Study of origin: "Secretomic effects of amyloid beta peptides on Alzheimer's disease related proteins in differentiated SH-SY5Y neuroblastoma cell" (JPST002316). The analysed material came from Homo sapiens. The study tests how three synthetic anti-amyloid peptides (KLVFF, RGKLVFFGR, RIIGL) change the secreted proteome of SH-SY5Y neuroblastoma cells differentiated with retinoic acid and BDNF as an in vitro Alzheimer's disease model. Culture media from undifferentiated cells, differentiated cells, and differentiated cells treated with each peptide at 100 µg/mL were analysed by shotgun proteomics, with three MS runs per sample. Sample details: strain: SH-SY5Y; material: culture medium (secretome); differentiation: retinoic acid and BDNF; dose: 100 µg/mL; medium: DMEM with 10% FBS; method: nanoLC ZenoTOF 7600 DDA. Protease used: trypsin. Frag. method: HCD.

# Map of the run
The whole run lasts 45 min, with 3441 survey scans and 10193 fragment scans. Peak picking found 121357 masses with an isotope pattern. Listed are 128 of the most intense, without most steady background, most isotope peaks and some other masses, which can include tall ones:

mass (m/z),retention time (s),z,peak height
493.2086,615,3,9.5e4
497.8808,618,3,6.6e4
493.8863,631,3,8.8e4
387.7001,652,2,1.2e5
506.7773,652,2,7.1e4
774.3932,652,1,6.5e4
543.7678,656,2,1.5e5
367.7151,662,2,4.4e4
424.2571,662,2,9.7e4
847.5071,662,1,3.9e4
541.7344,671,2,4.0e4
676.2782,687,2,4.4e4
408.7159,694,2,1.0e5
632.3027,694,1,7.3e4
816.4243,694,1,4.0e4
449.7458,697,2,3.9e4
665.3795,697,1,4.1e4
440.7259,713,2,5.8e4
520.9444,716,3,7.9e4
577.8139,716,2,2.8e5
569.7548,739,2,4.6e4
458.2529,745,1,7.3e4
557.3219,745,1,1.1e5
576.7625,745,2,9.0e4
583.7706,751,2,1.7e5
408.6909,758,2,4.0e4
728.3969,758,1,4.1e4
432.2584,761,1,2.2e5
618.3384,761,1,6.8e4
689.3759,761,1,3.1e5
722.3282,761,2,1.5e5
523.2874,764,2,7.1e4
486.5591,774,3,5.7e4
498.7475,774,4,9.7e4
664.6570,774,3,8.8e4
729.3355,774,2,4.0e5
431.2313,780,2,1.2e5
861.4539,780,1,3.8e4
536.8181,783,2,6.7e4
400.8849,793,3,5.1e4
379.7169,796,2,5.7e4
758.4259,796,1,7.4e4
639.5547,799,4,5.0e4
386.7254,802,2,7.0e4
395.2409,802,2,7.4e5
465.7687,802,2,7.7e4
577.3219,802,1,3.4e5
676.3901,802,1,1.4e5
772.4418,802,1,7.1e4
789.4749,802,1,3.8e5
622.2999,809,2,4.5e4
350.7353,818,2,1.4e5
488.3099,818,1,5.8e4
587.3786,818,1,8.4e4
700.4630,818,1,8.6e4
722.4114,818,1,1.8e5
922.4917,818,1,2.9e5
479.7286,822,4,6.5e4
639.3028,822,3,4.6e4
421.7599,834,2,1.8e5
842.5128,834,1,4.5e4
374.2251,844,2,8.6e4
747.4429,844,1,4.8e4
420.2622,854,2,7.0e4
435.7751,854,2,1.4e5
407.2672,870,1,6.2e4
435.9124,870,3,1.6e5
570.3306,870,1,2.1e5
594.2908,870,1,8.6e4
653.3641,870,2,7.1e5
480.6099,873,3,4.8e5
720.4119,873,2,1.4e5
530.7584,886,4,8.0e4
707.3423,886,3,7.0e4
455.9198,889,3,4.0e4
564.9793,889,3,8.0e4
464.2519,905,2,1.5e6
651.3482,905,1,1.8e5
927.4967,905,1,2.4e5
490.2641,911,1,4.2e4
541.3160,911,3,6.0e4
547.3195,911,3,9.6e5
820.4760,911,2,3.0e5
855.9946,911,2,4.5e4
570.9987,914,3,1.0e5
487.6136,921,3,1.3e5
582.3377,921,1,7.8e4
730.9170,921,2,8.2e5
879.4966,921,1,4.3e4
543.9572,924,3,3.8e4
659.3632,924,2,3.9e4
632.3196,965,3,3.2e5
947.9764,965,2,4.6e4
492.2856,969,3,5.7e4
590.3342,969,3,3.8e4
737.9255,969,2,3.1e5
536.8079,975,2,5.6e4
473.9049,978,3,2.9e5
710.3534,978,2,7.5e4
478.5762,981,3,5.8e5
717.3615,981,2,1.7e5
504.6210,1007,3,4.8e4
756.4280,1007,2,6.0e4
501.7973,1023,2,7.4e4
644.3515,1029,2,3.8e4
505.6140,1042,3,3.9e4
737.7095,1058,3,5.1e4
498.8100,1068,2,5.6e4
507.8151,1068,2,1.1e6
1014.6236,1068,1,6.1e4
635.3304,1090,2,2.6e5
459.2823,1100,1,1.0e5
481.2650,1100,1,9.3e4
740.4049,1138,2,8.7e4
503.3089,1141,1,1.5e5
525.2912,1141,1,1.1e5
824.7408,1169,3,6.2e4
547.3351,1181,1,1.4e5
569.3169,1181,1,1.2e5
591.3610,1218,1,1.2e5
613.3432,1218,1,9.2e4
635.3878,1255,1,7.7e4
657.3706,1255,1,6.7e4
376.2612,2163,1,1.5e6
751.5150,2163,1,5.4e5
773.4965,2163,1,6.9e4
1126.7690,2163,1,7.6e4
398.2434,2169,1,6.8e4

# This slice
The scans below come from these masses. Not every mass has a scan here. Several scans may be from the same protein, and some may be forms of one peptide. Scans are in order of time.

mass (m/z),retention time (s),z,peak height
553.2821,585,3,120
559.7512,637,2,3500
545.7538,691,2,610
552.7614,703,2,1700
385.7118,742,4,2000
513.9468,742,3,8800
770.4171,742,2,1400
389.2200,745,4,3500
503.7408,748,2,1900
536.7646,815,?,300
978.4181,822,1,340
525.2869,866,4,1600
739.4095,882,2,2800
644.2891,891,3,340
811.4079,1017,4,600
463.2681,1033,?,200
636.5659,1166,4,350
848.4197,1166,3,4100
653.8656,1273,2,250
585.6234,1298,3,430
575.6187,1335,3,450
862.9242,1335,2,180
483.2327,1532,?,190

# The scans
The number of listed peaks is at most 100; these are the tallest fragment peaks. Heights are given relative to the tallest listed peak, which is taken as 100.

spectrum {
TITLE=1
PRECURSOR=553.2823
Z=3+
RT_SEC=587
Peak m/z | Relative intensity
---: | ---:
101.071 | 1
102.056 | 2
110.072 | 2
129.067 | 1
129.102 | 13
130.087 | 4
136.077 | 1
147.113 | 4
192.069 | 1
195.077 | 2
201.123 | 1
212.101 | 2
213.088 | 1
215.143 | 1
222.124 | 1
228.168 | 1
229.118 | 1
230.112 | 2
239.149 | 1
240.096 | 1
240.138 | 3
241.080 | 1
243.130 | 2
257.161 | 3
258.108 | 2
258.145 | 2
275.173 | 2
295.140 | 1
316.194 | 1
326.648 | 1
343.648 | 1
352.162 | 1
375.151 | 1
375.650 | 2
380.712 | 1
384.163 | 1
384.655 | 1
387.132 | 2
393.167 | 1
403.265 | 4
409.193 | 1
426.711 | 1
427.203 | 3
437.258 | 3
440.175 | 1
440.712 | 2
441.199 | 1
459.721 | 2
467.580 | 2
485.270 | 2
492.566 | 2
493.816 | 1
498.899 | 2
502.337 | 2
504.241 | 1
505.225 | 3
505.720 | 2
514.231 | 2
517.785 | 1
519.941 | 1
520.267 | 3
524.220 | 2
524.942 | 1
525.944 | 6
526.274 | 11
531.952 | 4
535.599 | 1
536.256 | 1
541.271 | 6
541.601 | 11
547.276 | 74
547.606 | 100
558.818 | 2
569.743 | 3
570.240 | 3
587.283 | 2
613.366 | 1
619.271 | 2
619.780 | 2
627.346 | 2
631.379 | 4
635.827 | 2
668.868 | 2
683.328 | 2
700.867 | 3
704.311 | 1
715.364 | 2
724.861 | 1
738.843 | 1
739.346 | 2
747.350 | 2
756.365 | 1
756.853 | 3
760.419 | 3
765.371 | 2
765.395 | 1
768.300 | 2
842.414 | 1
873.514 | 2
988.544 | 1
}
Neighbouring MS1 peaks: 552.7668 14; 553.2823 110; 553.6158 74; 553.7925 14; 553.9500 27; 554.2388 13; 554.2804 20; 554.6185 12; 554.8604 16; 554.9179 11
Ions assigned: 147.113 -> y1 +K | 275.173 -> y2 +Q | 403.265 -> y3 +K | 502.337 -> y4 +V | 631.379 -> y5 +E | 316.194 -> y5^2 | 760.419 -> y6 +E | 380.712 -> y6^2 | 873.514 -> y7 +L | 437.258 -> y7^2 | 988.544 -> y8 +D | 558.818 -> y9^2 +K | 627.346 -> y10^2 +H | 700.867 -> y11^2 +M[Oxidation] | 467.580 -> y11^3 | 765.395 -> y12^2 +E | 258.108 -> b2 +QE | 393.167 -> b6^2 | 514.231 -> b8^2 +LE | 756.365 -> b12^2 | 129.102 -> y1-H2O | 130.087 -> y1-NH3 | 257.161 -> y2-H2O | 258.145 -> y2-NH3 | 613.366 -> y5-H2O | 668.868 -> y11-CH4SO^2 | 240.096 -> b2-H2O | 241.080 -> b2-NH3 | 387.132 -> b3-H2O | 326.648 -> b5-H2O^2 | 768.300 -> b6-NH3 | 384.163 -> b6-H2O^2 | 384.655 -> b6-NH3^2 | 441.199 -> b7-NH3^2 | 505.225 -> b8-H2O^2 | 505.720 -> b8-NH3^2 | 569.743 -> b9-H2O^2 | 570.240 -> b9-NH3^2 | 619.271 -> b10-H2O^2 | 619.780 -> b10-NH3^2 | 683.328 -> b11-H2O^2 | 747.350 -> b12-H2O^2 | 101.071 -> a1 | 230.112 -> a2 | 531.952 -> precursor-CH4SO^3 | 547.276 -> precursor-H2O^3 | 547.606 -> precursor-NH3^3 | 201.123 -> int. DL-CO | 229.118 -> int. DL | 485.270 -> int. EVKQ | 102.056 -> immonium E | 110.072 -> immonium H
Peptide: QEM[Oxidation]HKDLEEVKQK - confident, 99%

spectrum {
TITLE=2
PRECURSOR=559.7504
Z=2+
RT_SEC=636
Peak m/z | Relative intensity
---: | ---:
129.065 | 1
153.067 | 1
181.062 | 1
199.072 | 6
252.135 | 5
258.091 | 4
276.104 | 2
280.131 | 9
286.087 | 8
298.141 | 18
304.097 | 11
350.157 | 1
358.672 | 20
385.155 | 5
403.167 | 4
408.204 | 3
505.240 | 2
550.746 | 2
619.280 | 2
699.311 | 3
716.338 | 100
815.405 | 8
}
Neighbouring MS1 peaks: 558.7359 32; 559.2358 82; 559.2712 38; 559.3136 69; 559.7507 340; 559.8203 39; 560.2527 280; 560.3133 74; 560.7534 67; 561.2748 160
Ions assigned: 505.240 -> y4 | 619.280 -> y5 +N | 716.338 -> y6 +P | 358.672 -> y6^2 | 815.405 -> y7 +V | 408.204 -> y7^2 | 304.097 -> b2 +E[Methyl]C[Carbamidomethyl] | 403.167 -> b3 +V | 699.311 -> y6-NH3 | 350.157 -> y6-NH3^2 | 286.087 -> b2-H2O | 385.155 -> b3-H2O | 276.104 -> a2 | 550.746 -> precursor-H2O^2
Peptide: E[Methyl]C[Carbamidomethyl]VPNSNER - probable, 90%

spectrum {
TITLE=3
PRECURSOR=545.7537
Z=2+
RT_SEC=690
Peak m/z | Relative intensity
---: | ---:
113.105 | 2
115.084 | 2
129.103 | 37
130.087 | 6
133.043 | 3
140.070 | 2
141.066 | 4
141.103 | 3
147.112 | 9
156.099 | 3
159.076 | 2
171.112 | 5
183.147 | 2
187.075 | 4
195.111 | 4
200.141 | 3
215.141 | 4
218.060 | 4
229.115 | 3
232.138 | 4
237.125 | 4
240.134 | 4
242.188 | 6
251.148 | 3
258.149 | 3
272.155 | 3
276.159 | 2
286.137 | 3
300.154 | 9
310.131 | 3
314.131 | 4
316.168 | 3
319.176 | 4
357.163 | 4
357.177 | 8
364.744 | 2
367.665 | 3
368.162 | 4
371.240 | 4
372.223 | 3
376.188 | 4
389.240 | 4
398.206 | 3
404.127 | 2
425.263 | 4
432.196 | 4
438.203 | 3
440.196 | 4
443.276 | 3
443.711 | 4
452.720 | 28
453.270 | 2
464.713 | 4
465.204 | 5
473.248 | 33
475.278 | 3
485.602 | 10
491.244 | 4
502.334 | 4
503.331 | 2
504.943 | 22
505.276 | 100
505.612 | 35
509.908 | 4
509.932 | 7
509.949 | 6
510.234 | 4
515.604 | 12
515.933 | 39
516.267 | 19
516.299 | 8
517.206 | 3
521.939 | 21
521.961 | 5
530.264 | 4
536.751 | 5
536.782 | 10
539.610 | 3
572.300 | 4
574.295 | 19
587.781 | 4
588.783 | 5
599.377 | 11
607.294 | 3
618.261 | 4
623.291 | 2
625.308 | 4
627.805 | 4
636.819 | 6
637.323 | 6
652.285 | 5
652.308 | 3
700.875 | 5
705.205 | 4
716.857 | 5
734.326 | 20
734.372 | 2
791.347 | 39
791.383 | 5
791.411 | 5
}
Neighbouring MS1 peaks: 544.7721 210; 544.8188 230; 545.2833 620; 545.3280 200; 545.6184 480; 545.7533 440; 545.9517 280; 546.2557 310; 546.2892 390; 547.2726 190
Ions assigned: 232.138 -> y2 +GR | 319.176 -> y3 +S | 376.188 -> y4 +G | 473.248 -> y5 +P | 237.125 -> y5^2 | 574.295 -> y6 +T | 734.326 -> y7 +C[Carbamidomethyl] | 367.665 -> y7^2 | 791.347 -> y8 +G | 452.720 -> y9^2 +I | 510.234 -> y10^2 +D | 187.075 -> b2 +AD | 300.154 -> b3 +I | 357.177 -> b4 +G | 517.206 -> b5 +C[Carbamidomethyl] | 618.261 -> b6 +T | 443.711 -> y9-H2O^2 | 159.076 -> a2 | 272.155 -> a3 | 536.751 -> precursor-H2O^2 | 286.137 -> int. DIG | 133.043 -> immonium C(cam)
Peptide: ADIGC[Carbamidomethyl]TPGSGR - confident, 99%

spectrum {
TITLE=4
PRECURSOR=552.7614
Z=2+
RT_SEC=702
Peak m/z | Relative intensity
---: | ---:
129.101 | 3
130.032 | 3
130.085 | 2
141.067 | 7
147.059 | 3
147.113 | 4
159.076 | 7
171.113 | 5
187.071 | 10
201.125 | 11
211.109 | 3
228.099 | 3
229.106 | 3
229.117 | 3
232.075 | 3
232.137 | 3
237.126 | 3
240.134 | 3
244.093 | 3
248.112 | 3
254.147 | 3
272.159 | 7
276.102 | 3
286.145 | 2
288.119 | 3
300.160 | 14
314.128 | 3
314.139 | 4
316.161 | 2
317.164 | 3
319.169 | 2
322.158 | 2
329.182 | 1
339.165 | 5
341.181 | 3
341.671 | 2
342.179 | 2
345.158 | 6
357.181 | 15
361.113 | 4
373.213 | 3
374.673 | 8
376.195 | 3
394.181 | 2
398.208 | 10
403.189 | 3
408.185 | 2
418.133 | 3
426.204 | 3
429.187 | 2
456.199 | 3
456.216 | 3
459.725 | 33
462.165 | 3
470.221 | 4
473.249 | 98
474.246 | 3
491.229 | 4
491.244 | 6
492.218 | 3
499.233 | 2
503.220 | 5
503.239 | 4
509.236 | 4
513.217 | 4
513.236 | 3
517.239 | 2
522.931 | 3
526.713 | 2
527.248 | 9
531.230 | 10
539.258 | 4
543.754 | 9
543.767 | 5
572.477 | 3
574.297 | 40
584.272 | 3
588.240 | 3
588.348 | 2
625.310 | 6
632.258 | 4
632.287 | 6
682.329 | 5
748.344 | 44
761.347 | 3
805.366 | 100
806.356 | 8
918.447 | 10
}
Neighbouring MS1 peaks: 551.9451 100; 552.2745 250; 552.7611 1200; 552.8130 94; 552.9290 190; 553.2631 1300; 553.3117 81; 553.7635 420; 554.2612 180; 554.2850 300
Against scan 3, the neutral mass is about 14.02 Da heavier. The peaks in common include that scan's b3, b4, y2, y3, y4, y5, y5^2 and y6. Shifted by that mass, divided by the ion's charge: scan 3's b5 to 531.230, y7 to 748.344, y7^2 to 374.673, y8 to 805.366, y9^2 to 459.725.
Ions assigned: 232.137 -> y2 +GR | 319.169 -> y3 +S | 376.195 -> y4 +G | 473.249 -> y5 +P | 237.126 -> y5^2 | 574.297 -> y6 +T | 748.344 -> y7 +C[Propionamide] | 374.673 -> y7^2 | 805.366 -> y8 +G | 403.189 -> y8^2 | 918.447 -> y9 +I | 459.725 -> y9^2 | 517.239 -> y10^2 +D | 187.071 -> b2 +AD | 300.160 -> b3 +I | 357.181 -> b4 +G | 531.230 -> b5 +C[Propionamide] | 632.258 -> b6 +T | 456.216 -> y5-NH3 | 394.181 -> y8-H2O^2 | 339.165 -> b4-H2O | 513.217 -> b5-H2O | 159.076 -> a2 | 272.159 -> a3 | 329.182 -> a4 | 543.754 -> precursor-H2O^2 | 171.113 -> int. IG | 201.125 -> int. DI-CO | 229.117 -> int. DI | 232.075 -> int. GC[Propionamide] | 276.102 -> int. C[Propionamide]T | 345.158 -> int. IGC[Propionamide]
Peptide: ADIGC[Propionamide]TPGSGR - probable, 90%

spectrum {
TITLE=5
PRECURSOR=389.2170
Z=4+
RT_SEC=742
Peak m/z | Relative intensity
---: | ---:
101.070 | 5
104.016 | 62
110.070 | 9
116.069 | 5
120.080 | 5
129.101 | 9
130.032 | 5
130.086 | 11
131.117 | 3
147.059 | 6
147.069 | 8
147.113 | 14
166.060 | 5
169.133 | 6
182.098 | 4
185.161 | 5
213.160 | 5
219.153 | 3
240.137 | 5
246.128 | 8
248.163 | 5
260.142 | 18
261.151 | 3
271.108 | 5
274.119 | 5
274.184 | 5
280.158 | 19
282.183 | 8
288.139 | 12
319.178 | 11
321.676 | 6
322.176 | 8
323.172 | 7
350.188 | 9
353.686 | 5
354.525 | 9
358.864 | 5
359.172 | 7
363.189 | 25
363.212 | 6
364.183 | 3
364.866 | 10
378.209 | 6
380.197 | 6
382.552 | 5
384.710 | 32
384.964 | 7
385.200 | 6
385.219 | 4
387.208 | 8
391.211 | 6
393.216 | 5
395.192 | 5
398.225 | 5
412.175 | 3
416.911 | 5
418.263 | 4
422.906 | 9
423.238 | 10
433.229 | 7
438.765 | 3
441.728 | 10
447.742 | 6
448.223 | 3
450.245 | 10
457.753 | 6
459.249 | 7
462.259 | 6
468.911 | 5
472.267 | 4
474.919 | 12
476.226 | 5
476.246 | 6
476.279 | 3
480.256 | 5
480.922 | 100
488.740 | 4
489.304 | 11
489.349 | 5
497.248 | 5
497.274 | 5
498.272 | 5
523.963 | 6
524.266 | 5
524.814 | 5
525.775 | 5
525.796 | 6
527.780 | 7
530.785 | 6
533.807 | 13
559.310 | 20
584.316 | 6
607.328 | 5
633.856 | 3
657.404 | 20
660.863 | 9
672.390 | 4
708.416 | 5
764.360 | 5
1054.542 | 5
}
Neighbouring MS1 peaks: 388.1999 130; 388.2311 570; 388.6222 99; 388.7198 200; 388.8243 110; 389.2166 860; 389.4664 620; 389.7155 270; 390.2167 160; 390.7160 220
Ions assigned: 147.113 -> y1 +K | 363.189 -> y3 +SE | 182.098 -> y3^2 | 462.259 -> y4 +V | 559.310 -> y5 +P | 280.158 -> y5^2 | 459.249 -> y8^2 +EKT | 1054.542 -> y9 +H | 527.780 -> y9^2 | 584.316 -> y10^2 +L | 633.856 -> y11^2 +V | 422.906 -> y11^3 | 480.922 -> y12^3 +C[Propionamide] | 288.139 -> b2 +LC[Propionamide] | 387.208 -> b3 +V | 319.178 -> b5^2 +LH | 447.742 -> b7^2 +EK | 498.272 -> b8^2 +T | 364.866 -> b9^3 +P | 129.101 -> y1-H2O | 130.086 -> y1-NH3 | 321.676 -> y6-H2O^2 | 450.245 -> y8-H2O^2 | 260.142 -> a2 | 384.710 -> precursor-H2O^4 | 213.160 -> int. VL | 524.266 -> int. C[Propionamide]VLH | 110.070 -> immonium H | 384.964 -> precursor-H2O^4 M+1 | 423.238 -> y11^3 M+1
Peptide: LC[Propionamide]VLHEKTPVSEK - probable, 90%

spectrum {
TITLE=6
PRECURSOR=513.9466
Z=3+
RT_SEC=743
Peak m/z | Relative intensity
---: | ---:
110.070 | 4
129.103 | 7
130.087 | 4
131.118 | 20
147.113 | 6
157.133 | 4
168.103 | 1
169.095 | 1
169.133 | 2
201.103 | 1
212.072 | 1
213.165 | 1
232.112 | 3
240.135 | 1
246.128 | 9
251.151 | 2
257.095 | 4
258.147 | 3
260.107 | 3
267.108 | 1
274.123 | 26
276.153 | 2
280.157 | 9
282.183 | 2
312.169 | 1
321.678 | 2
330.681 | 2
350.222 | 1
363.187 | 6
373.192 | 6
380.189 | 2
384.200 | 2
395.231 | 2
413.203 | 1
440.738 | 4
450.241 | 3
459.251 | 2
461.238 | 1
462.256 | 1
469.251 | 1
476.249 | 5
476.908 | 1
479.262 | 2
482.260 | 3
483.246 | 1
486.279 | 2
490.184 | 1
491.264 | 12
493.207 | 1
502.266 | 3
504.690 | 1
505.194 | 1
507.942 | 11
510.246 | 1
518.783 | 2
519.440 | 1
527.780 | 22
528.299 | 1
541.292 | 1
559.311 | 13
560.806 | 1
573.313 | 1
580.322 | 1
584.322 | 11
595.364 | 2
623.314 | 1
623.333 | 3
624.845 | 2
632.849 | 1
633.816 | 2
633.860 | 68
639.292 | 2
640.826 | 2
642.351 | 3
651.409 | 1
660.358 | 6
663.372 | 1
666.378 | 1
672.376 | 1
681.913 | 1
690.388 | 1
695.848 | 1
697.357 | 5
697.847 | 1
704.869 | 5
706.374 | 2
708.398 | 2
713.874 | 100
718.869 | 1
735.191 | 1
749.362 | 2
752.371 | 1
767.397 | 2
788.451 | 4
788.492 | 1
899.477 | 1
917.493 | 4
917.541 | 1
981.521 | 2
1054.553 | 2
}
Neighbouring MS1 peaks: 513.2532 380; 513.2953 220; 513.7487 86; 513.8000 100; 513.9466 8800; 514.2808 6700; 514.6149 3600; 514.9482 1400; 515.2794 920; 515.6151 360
Relative to scan 5, the neutral mass is about 14.02 Da lighter. Recurring here: that scan's y4, y5, y5^2, y8^2, y9, y9^2, y10^2 and y11^2. Shifted by that mass, divided by the ion's charge: that scan's b2 to 274.123, b3 to 373.192, b5^2 to 312.169, b7^2 to 440.738, b8^2 to 491.264.
Ions assigned: 147.113 -> y1 +K | 276.153 -> y2 +E | 363.187 -> y3 +S | 462.256 -> y4 +V | 559.311 -> y5 +P | 280.157 -> y5^2 | 660.358 -> y6 +T | 330.681 -> y6^2 | 788.451 -> y7 +K | 917.493 -> y8 +E | 459.251 -> y8^2 | 1054.553 -> y9 +H | 527.780 -> y9^2 | 584.322 -> y10^2 +L | 633.860 -> y11^2 +V | 713.874 -> y12^2 +C[Carbamidomethyl] | 476.249 -> y12^3 | 274.123 -> b2 +LC[Carbamidomethyl] | 373.192 -> b3 +V | 486.279 -> b4 +L | 623.333 -> b5 +H | 312.169 -> b5^2 | 752.371 -> b6 +E | 440.738 -> b7^2 +K | 981.521 -> b8 +T | 491.264 -> b8^2 | 632.849 -> b11^2 +PVS | 697.357 -> b12^2 +E | 129.103 -> y1-H2O | 130.087 -> y1-NH3 | 258.147 -> y2-H2O | 541.292 -> y5-H2O | 642.351 -> y6-H2O | 321.678 -> y6-H2O^2 | 899.477 -> y8-H2O | 450.241 -> y8-H2O^2 | 518.783 -> y9-H2O^2 | 624.845 -> y11-H2O^2 | 704.869 -> y12-H2O^2 | 482.260 -> b8-H2O^2 | 580.322 -> b10-H2O^2 | 246.128 -> a2 | 507.942 -> precursor-H2O^3 | 232.112 -> int. C[Carbamidomethyl]V-CO | 251.151 -> int. LH | 260.107 -> int. C[Carbamidomethyl]V | 267.108 -> int. HE | 413.203 -> int. PVSE | 479.262 -> int. VLHE | 510.246 -> int. C[Carbamidomethyl]VLH | 110.070 -> immonium H
Peptide: LC[Carbamidomethyl]VLHEKTPVSEK - confident, 99%

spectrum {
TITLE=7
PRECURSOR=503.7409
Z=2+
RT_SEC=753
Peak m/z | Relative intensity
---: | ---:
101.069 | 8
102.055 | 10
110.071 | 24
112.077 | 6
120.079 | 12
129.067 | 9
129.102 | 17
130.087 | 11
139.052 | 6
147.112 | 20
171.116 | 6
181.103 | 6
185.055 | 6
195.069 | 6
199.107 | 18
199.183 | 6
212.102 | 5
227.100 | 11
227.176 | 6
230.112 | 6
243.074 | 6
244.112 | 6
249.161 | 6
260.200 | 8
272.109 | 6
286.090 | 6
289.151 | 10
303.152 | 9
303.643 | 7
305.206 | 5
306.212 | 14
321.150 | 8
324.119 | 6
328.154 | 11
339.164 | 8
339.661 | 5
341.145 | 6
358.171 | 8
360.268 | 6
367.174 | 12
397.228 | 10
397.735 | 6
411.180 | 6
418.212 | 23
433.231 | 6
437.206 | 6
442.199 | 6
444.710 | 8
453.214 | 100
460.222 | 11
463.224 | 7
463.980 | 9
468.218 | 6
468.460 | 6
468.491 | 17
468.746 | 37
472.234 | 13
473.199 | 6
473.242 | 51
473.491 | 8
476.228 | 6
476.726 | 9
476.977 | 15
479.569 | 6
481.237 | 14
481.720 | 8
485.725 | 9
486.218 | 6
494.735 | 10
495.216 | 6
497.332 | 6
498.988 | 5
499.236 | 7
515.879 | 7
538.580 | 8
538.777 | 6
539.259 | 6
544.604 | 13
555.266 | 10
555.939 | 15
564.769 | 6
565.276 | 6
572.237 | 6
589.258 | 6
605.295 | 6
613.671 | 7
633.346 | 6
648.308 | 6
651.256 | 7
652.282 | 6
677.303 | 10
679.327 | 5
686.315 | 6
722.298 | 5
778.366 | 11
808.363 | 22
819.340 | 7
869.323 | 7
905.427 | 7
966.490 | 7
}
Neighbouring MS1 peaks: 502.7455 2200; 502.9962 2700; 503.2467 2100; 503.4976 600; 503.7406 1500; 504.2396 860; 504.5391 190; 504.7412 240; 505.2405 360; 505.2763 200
Ions assigned: 147.112 -> y1 +K | 418.212 -> y3 +PC[Propionamide] | 565.276 -> y4 +F | 679.327 -> y5 +N | 808.363 -> y6 +E | 905.427 -> y7 +P | 453.214 -> y7^2 | 199.107 -> b2 +TP | 328.154 -> b3 +E | 442.199 -> b4 +N | 589.258 -> b5 +F | 686.315 -> b6 +P | 129.102 -> y1-H2O | 130.087 -> y1-NH3 | 572.237 -> b5-NH3 | 494.735 -> precursor-H2O^2 | 495.216 -> precursor-NH3^2 | 341.145 -> int. PEN | 102.055 -> immonium E | 120.079 -> immonium F
Peptide: TPENFPC[Propionamide]K - probable, 90%

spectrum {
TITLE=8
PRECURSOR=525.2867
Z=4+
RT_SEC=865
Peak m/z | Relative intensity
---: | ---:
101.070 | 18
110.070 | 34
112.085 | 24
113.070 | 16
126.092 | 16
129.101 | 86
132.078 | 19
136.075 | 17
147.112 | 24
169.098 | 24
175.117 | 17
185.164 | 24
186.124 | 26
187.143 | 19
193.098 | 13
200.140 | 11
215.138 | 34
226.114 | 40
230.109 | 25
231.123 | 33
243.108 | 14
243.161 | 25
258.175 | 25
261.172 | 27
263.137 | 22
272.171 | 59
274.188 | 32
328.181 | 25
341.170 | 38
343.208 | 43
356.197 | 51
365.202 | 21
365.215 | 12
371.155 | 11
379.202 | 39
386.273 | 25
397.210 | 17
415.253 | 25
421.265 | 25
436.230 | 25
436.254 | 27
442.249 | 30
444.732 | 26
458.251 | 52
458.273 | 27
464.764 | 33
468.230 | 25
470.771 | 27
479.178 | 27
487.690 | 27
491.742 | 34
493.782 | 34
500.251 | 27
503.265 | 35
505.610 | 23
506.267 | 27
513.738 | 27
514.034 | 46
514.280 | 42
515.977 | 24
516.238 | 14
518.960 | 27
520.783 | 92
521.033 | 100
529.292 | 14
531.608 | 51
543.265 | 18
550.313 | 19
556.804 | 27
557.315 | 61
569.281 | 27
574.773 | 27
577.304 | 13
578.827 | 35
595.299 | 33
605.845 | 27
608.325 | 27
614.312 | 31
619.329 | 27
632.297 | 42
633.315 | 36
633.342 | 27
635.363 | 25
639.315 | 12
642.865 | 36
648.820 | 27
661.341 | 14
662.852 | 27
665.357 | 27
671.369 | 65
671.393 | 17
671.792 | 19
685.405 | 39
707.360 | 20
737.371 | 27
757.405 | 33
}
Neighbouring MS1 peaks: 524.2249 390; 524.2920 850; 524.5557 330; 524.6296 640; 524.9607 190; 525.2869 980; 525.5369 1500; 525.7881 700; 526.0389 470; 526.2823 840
Ions assigned: 175.117 -> y1 +R | 272.171 -> y2 +P | 458.251 -> y3 +W | 557.315 -> y4 +V | 685.405 -> y5 +K | 343.208 -> y5^2 | 436.254 -> y7^2 +SV | 493.782 -> y8^2 +D | 550.313 -> y9^2 +I | 671.369 -> y11^2 +NQ | 543.265 -> b4 | 757.405 -> b6 +TL | 379.202 -> b6^2 | 436.230 -> b7^2 +N | 500.251 -> b8^2 +Q | 556.804 -> b9^2 +I | 614.312 -> b10^2 +D | 707.360 -> b12^2 +SV | 662.852 -> y11-NH3^2 | 263.137 -> b4-H2O^2 | 491.742 -> b8-NH3^2 | 648.820 -> b11-H2O^2 | 193.098 -> a2 | 520.783 -> precursor-H2O^4 | 521.033 -> precursor-NH3^4 | 101.070 -> immonium Q | 110.070 -> immonium H | 136.075 -> immonium Y
Peptide: GYKH[Carbamidomethyl]TLNQIDSVKVWPR - unlikely, 35% / GYK[Carbamidomethyl]HTLNQIDSVKVWPR - unlikely, 20% / [Carbamidomethyl]-GYKHTLNQIDSVKVWPR - unlikely, 15%
Same sequence; the site is what is uncertain.

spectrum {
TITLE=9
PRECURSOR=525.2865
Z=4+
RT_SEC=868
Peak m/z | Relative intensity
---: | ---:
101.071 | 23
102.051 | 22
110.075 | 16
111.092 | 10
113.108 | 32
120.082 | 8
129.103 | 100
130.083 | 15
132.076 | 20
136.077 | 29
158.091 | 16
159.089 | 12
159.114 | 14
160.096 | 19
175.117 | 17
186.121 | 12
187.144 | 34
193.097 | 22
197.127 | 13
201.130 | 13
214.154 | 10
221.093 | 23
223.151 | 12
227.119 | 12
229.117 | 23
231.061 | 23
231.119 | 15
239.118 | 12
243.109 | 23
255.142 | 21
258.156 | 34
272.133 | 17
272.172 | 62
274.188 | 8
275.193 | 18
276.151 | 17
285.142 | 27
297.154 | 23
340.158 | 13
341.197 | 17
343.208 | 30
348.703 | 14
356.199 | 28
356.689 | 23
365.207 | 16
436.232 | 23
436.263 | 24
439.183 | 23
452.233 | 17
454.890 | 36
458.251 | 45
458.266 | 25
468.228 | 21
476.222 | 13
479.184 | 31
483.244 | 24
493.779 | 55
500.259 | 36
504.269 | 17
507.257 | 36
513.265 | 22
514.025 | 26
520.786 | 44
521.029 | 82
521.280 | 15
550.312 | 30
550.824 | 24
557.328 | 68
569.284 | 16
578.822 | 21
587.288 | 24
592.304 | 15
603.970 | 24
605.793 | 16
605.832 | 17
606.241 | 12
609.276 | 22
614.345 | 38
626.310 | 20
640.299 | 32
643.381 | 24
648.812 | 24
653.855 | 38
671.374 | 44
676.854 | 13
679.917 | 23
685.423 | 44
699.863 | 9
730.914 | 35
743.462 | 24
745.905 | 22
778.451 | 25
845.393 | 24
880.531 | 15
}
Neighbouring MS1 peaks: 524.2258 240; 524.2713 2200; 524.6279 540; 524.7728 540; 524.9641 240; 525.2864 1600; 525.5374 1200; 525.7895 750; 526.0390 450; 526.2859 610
Ions assigned: 175.117 -> y1 +R | 272.172 -> y2 +P | 458.251 -> y3 +W | 557.328 -> y4 +V | 685.423 -> y5 +K | 343.208 -> y5^2 | 436.263 -> y7^2 +SV | 493.779 -> y8^2 +D | 550.312 -> y9^2 +I | 614.345 -> y10^2 +Q | 671.374 -> y11^2 +N | 221.093 -> b2 +GY | 272.133 -> b4^2 +KH[Carbamidomethyl] | 436.232 -> b7^2 +TLN | 500.259 -> b8^2 +Q | 158.091 -> y1-NH3 | 255.142 -> y2-NH3 | 605.832 -> y10-NH3^2 | 626.310 -> b5-H2O | 605.793 -> b10-NH3^2 | 648.812 -> b11-H2O^2 | 193.097 -> a2 | 520.786 -> precursor-H2O^4 | 521.029 -> precursor-NH3^4 | 101.071 -> immonium Q | 136.077 -> immonium Y | 159.089 -> immonium W | 521.280 -> precursor-NH3^4 M+1
Peptide: GYKH[Carbamidomethyl]TLNQIDSVKVWPR - possible, 40% / GYK[Carbamidomethyl]HTLNQIDSVKVWPR - unlikely, 25% / [Carbamidomethyl]-GYKHTLNQIDSVKVWPR - unlikely, 5%
Same sequence; the site is what is uncertain.

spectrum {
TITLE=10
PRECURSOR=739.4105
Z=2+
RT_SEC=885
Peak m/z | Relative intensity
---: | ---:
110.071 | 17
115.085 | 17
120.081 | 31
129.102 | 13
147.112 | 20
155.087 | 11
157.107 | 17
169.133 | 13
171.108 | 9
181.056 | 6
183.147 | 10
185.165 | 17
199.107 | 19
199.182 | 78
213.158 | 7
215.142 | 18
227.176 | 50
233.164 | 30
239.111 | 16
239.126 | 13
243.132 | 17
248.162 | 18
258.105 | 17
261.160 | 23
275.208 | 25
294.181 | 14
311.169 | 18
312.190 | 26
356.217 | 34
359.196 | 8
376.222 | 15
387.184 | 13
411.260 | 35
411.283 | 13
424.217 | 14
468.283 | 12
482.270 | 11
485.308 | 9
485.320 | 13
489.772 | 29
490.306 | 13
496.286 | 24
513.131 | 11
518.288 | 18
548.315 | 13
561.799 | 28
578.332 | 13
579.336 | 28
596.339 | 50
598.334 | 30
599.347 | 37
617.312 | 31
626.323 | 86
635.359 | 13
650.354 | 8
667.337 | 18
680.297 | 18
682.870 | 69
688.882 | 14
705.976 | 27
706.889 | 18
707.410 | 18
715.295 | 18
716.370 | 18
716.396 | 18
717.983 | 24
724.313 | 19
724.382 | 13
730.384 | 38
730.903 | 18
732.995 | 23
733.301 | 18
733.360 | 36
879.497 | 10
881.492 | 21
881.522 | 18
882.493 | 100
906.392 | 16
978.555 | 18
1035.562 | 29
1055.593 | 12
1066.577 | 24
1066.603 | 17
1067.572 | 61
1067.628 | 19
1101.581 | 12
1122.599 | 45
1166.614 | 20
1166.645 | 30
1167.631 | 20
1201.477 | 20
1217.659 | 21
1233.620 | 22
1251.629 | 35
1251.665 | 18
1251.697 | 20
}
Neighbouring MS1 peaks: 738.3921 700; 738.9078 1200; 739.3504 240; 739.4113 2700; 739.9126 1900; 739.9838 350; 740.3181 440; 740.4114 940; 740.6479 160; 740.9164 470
Ions assigned: 147.112 -> y1 +K | 275.208 -> y2 +K | 548.315 -> y4 +C[Propionamide]V | 635.359 -> y5 +S | 881.492 -> y7 +FV | 978.555 -> y8 +P | 489.772 -> y8^2 | 1035.562 -> y9 +G | 518.288 -> y9^2 | 1122.599 -> y10 +S | 561.799 -> y10^2 | 1251.629 -> y11 +E | 626.323 -> y11^2 | 682.870 -> y12^2 +L | 227.176 -> b2 +IL | 356.217 -> b3 +E | 129.102 -> y1-H2O | 359.196 -> y6-NH3^2 | 1233.620 -> y11-H2O | 617.312 -> y11-H2O^2 | 482.270 -> b5-H2O | 199.182 -> a2 | 730.903 -> precursor-NH3^2 | 387.184 -> int. LESG | 120.081 -> immonium F
Peptide: ILESGPFVSC[Propionamide]VKK - likely, 75%

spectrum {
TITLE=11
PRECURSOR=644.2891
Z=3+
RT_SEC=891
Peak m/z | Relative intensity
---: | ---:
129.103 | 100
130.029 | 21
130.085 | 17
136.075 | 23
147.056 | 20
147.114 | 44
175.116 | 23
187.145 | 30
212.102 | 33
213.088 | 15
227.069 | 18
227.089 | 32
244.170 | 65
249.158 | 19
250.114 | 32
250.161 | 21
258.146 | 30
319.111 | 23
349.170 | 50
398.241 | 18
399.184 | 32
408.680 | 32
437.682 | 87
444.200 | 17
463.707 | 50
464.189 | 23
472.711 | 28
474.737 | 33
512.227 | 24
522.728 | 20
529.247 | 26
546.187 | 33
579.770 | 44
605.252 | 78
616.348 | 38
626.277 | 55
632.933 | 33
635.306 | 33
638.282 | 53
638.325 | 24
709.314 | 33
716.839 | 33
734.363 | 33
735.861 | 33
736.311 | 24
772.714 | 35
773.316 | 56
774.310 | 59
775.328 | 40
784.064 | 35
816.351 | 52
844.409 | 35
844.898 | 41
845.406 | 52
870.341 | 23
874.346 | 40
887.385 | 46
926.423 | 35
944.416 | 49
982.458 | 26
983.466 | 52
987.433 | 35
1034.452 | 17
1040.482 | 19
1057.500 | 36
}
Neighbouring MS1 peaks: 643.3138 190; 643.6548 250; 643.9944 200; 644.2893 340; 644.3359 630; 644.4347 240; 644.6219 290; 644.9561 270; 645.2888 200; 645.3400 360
Ions assigned: 175.116 -> y1 +R | 349.170 -> y2 +C[Propionamide] | 512.227 -> y3 +Y | 626.277 -> y4 +N | 773.316 -> y5 +M[Oxidation] | 874.346 -> y6 +T | 437.682 -> y6^2 | 987.433 -> y7 +L | 522.728 -> y8^2 +G | 605.252 -> b5 | 816.351 -> b7 +PN | 887.385 -> b8 +A | 944.416 -> b9 +G | 1057.500 -> b10 +L | 1040.482 -> b10-NH3 | 638.282 -> precursor-H2O^3 | 136.075 -> immonium Y
Peptide: TPENYPNAGLTM[Oxidation]NYC[Propionamide]R - probable, 85%

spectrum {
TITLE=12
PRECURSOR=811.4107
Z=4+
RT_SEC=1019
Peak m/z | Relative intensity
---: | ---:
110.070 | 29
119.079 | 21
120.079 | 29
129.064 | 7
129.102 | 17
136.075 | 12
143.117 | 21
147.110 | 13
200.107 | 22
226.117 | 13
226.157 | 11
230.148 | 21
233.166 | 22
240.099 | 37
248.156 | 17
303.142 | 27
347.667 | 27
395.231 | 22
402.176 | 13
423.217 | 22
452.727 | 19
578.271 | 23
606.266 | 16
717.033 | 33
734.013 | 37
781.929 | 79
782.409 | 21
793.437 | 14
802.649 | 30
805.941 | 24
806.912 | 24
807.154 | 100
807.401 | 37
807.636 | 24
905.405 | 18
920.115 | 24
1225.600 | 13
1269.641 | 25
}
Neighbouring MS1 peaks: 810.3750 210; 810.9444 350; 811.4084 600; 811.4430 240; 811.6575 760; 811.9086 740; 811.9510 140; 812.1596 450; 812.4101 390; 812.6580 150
Ions assigned: 147.110 -> y1 +K | 248.156 -> y2 +T | 395.231 -> y3 +F | 1269.641 -> y11 | 717.033 -> y18^3 | 1225.600 -> y21^2 +EGD | 347.667 -> b6^2 | 578.271 -> b15^3 | 129.102 -> y1-H2O | 230.148 -> y2-H2O | 240.099 -> b2-NH3 | 606.266 -> b5-NH3 | 303.142 -> b5-H2O^2 | 905.405 -> b8-NH3 | 806.912 -> precursor-H2O^4 | 807.154 -> precursor-NH3^4 | 110.070 -> immonium H | 120.079 -> immonium F | 807.401 -> precursor-NH3^4 M+1
Peptide: QQTQHAVEGDC[Propionamide]DIHVLKQDGQFSVLFTK - unlikely, 35%

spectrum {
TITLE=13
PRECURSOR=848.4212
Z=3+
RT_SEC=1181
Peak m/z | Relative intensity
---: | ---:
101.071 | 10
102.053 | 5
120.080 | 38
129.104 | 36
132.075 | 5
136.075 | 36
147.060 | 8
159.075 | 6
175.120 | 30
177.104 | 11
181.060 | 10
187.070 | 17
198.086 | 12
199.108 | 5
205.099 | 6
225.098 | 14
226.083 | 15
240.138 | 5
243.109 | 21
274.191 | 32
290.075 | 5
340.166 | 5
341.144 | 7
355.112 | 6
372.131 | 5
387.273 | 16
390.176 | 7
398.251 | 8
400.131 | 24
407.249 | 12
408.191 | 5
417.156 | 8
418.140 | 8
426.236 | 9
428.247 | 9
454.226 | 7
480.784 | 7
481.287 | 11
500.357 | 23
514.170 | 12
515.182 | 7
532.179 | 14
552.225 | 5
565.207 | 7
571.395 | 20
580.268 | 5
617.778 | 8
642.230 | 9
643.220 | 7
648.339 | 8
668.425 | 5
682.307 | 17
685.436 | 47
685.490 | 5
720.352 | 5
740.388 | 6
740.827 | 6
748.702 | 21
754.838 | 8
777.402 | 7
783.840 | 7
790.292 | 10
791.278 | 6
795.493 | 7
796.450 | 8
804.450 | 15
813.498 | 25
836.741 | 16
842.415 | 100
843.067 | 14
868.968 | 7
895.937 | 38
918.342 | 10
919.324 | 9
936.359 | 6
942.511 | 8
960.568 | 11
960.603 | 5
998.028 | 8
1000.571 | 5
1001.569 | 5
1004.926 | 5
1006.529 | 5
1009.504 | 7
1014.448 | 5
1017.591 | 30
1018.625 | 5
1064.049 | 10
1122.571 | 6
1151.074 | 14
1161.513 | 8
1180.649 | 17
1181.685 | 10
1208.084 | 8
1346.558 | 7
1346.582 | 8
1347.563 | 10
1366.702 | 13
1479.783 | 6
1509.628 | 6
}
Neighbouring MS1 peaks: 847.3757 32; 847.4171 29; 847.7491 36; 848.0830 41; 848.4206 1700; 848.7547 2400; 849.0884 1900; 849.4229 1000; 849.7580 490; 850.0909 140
Ions assigned: 175.120 -> y1 +R | 274.191 -> y2 +V | 387.273 -> y3 +I | 500.357 -> y4 +L | 571.395 -> y5 +A | 685.436 -> y6 +N | 813.498 -> y7 +Q | 407.249 -> y7^2 | 960.568 -> y8 +F | 480.784 -> y8^2 | 1017.591 -> y9 +G | 1180.649 -> y10 +Y | 1366.702 -> y12 +GE | 1479.783 -> y13 +L | 740.388 -> y13^2 | 804.450 -> y14^2 +K | 868.968 -> y15^2 +E | 942.511 -> y16^2 +F | 1006.529 -> y17^2 +Q | 1064.049 -> y18^2 +D | 1151.074 -> y19^2 +C[Propionamide] | 1208.084 -> y20^2 +N | 243.109 -> b2 +QN | 417.156 -> b3 +C[Propionamide] | 532.179 -> b4 +D | 936.359 -> b7 +QFE | 617.778 -> b10^2 +KLG | 682.307 -> b11^2 +E | 1000.571 -> y9-NH3 | 998.028 -> y17-NH3^2 | 225.098 -> b2-H2O | 226.083 -> b2-NH3 | 400.131 -> b3-NH3 | 514.170 -> b4-H2O | 642.230 -> b5-H2O | 643.220 -> b5-NH3 | 790.292 -> b6-NH3 | 918.342 -> b7-H2O | 919.324 -> b7-NH3 | 580.268 -> b9-H2O^2 | 1346.558 -> b11-NH3 | 1509.628 -> b12-NH3 | 754.838 -> b12-H2O^2 | 783.840 -> b13-NH3^2 | 101.071 -> a1 | 842.415 -> precursor-H2O^3 | 159.075 -> int. GE-CO | 177.104 -> int. GF-CO | 187.070 -> int. GE | 205.099 -> int. GF | 390.176 -> int. FQN | 418.140 -> int. C[Propionamide]DQ | 565.207 -> int. C[Propionamide]DQF | 120.080 -> immonium F | 136.075 -> immonium Y | 1001.569 -> y9-NH3 M+1 | 1347.563 -> b11-NH3 M+1
Peptide: QNC[Propionamide]DQFEKLGEYGFQNALIVR - probable, 90%

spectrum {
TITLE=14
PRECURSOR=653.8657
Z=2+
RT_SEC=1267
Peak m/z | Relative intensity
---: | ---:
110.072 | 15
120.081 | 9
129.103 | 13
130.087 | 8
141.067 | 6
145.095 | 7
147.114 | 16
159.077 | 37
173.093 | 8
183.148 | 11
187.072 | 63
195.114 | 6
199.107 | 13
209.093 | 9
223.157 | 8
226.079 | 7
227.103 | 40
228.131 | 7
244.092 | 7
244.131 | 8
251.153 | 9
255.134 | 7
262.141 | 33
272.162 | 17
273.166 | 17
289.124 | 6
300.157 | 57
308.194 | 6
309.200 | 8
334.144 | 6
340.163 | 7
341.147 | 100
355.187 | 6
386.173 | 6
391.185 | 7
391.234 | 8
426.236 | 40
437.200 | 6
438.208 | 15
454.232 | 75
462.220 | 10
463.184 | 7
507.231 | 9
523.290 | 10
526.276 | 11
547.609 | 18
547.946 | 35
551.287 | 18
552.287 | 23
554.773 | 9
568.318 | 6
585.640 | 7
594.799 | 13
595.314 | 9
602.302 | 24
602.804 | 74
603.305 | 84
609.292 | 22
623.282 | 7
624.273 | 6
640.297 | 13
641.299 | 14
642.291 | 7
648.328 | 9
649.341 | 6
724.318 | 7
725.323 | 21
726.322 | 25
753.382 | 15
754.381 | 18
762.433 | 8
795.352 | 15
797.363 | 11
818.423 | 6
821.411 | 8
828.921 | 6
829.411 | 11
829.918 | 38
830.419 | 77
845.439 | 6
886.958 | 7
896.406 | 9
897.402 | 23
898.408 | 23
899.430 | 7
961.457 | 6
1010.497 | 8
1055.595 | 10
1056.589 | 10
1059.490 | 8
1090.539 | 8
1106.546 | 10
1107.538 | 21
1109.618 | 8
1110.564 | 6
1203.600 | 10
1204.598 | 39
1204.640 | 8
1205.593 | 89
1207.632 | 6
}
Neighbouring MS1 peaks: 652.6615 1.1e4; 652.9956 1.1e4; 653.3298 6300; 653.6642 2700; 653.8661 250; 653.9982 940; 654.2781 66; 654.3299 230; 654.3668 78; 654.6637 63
Ions assigned: no assignments
Peptide: unknown
Part of the spectrum fits: DAIPENLPPLTADFAEDK (3+), giving 147.114 -> y1 | 187.072 -> b2 | 262.141 -> y2 | 300.157 -> b3 | 391.185 -> y3 | 462.220 -> y4 | 609.292 -> y5 | 640.297 -> b6 | 724.318 -> y6 | 753.382 -> b7 | 795.352 -> y7

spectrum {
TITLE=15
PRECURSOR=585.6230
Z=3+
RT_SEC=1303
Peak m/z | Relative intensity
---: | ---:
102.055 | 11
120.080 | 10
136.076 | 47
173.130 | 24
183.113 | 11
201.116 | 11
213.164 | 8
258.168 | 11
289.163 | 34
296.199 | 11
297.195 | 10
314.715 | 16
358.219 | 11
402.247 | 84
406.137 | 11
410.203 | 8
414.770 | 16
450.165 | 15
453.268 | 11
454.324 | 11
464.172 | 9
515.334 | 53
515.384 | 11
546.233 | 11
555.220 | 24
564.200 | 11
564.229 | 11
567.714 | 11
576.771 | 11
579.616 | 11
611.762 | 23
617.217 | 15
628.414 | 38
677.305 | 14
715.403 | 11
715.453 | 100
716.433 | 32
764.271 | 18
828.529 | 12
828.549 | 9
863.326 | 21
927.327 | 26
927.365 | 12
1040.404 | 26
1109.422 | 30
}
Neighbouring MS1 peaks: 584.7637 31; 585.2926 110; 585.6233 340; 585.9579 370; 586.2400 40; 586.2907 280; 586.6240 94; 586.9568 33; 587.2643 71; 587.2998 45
Ions assigned: 289.163 -> y2 +NR | 402.247 -> y3 +L | 515.334 -> y4 +I | 258.168 -> y4^2 | 628.414 -> y5 +L | 314.715 -> y5^2 | 715.453 -> y6 +S | 828.529 -> y7 +L | 414.770 -> y7^2 | 764.271 -> b6 | 927.327 -> b7 +Y | 1040.404 -> b8 +L | 617.217 -> b5-H2O | 863.326 -> b7-CH4SO | 1109.422 -> b9-H2O | 579.616 -> precursor-H2O^3 | 102.055 -> immonium E | 136.076 -> immonium Y
Peptide: M[Oxidation]PC[Carbamidomethyl]TED[Methyl]YLSLILNR - possible, 45% / M[Oxidation]PC[Carbamidomethyl]TE[Methyl]DYLSLILNR - possible, 40%
Same sequence; the site is what is uncertain.

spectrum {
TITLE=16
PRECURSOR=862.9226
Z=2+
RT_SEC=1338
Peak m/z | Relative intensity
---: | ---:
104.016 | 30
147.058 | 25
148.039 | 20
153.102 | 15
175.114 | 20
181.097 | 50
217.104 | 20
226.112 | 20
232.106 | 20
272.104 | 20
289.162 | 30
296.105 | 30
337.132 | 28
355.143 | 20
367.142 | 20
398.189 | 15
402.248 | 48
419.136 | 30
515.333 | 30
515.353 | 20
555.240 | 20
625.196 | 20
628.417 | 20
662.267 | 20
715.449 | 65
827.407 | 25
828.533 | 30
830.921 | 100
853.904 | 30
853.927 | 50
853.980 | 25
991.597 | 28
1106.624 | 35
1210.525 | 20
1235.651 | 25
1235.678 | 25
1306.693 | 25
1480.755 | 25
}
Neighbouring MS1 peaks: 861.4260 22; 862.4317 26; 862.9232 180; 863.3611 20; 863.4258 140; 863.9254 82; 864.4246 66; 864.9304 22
Ions assigned: 289.162 -> y2 +NR | 402.248 -> y3 +L | 515.333 -> y4 +I | 628.417 -> y5 +L | 715.449 -> y6 +S | 828.533 -> y7 +L | 991.597 -> y8 +Y | 1106.624 -> y9 +D | 1210.525 -> b10 | 853.927 -> precursor-H2O^2
Peptide: MPC[Carbamidomethyl]TEDYLSLILNR - confident, 99%

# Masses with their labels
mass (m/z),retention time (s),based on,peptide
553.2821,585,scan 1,QEM[Oxidation]HKDLEEVKQK
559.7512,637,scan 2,E[Methyl]C[Carbamidomethyl]VPNSNER
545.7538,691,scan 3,ADIGC[Carbamidomethyl]TPGSGR
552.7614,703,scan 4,ADIGC[Propionamide]TPGSGR
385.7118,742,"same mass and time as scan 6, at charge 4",LC[Carbamidomethyl]VLHEKTPVSEK
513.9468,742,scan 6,LC[Carbamidomethyl]VLHEKTPVSEK
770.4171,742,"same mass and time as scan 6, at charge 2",LC[Carbamidomethyl]VLHEKTPVSEK
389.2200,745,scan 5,LC[Propionamide]VLHEKTPVSEK
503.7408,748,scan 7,TPENFPC[Propionamide]K
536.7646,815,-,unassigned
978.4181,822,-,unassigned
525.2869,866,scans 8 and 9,GYKH[Carbamidomethyl]TLNQIDSVKVWPR (only a guess)
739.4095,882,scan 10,ILESGPFVSC[Propionamide]VKK (uncertain)
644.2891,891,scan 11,TPENYPNAGLTM[Oxidation]NYC[Propionamide]R
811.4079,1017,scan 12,QQTQHAVEGDC[Propionamide]DIHVLKQDGQFSVLFTK (only a guess)
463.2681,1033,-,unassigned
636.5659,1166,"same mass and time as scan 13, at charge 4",QNC[Propionamide]DQFEKLGEYGFQNALIVR
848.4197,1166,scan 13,QNC[Propionamide]DQFEKLGEYGFQNALIVR
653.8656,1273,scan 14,unassigned
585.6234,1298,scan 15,M[Oxidation]PC[Carbamidomethyl]TED[Methyl]YLSLILNR (site uncertain)
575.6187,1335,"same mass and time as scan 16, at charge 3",MPC[Carbamidomethyl]TEDYLSLILNR
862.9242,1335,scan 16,MPC[Carbamidomethyl]TEDYLSLILNR
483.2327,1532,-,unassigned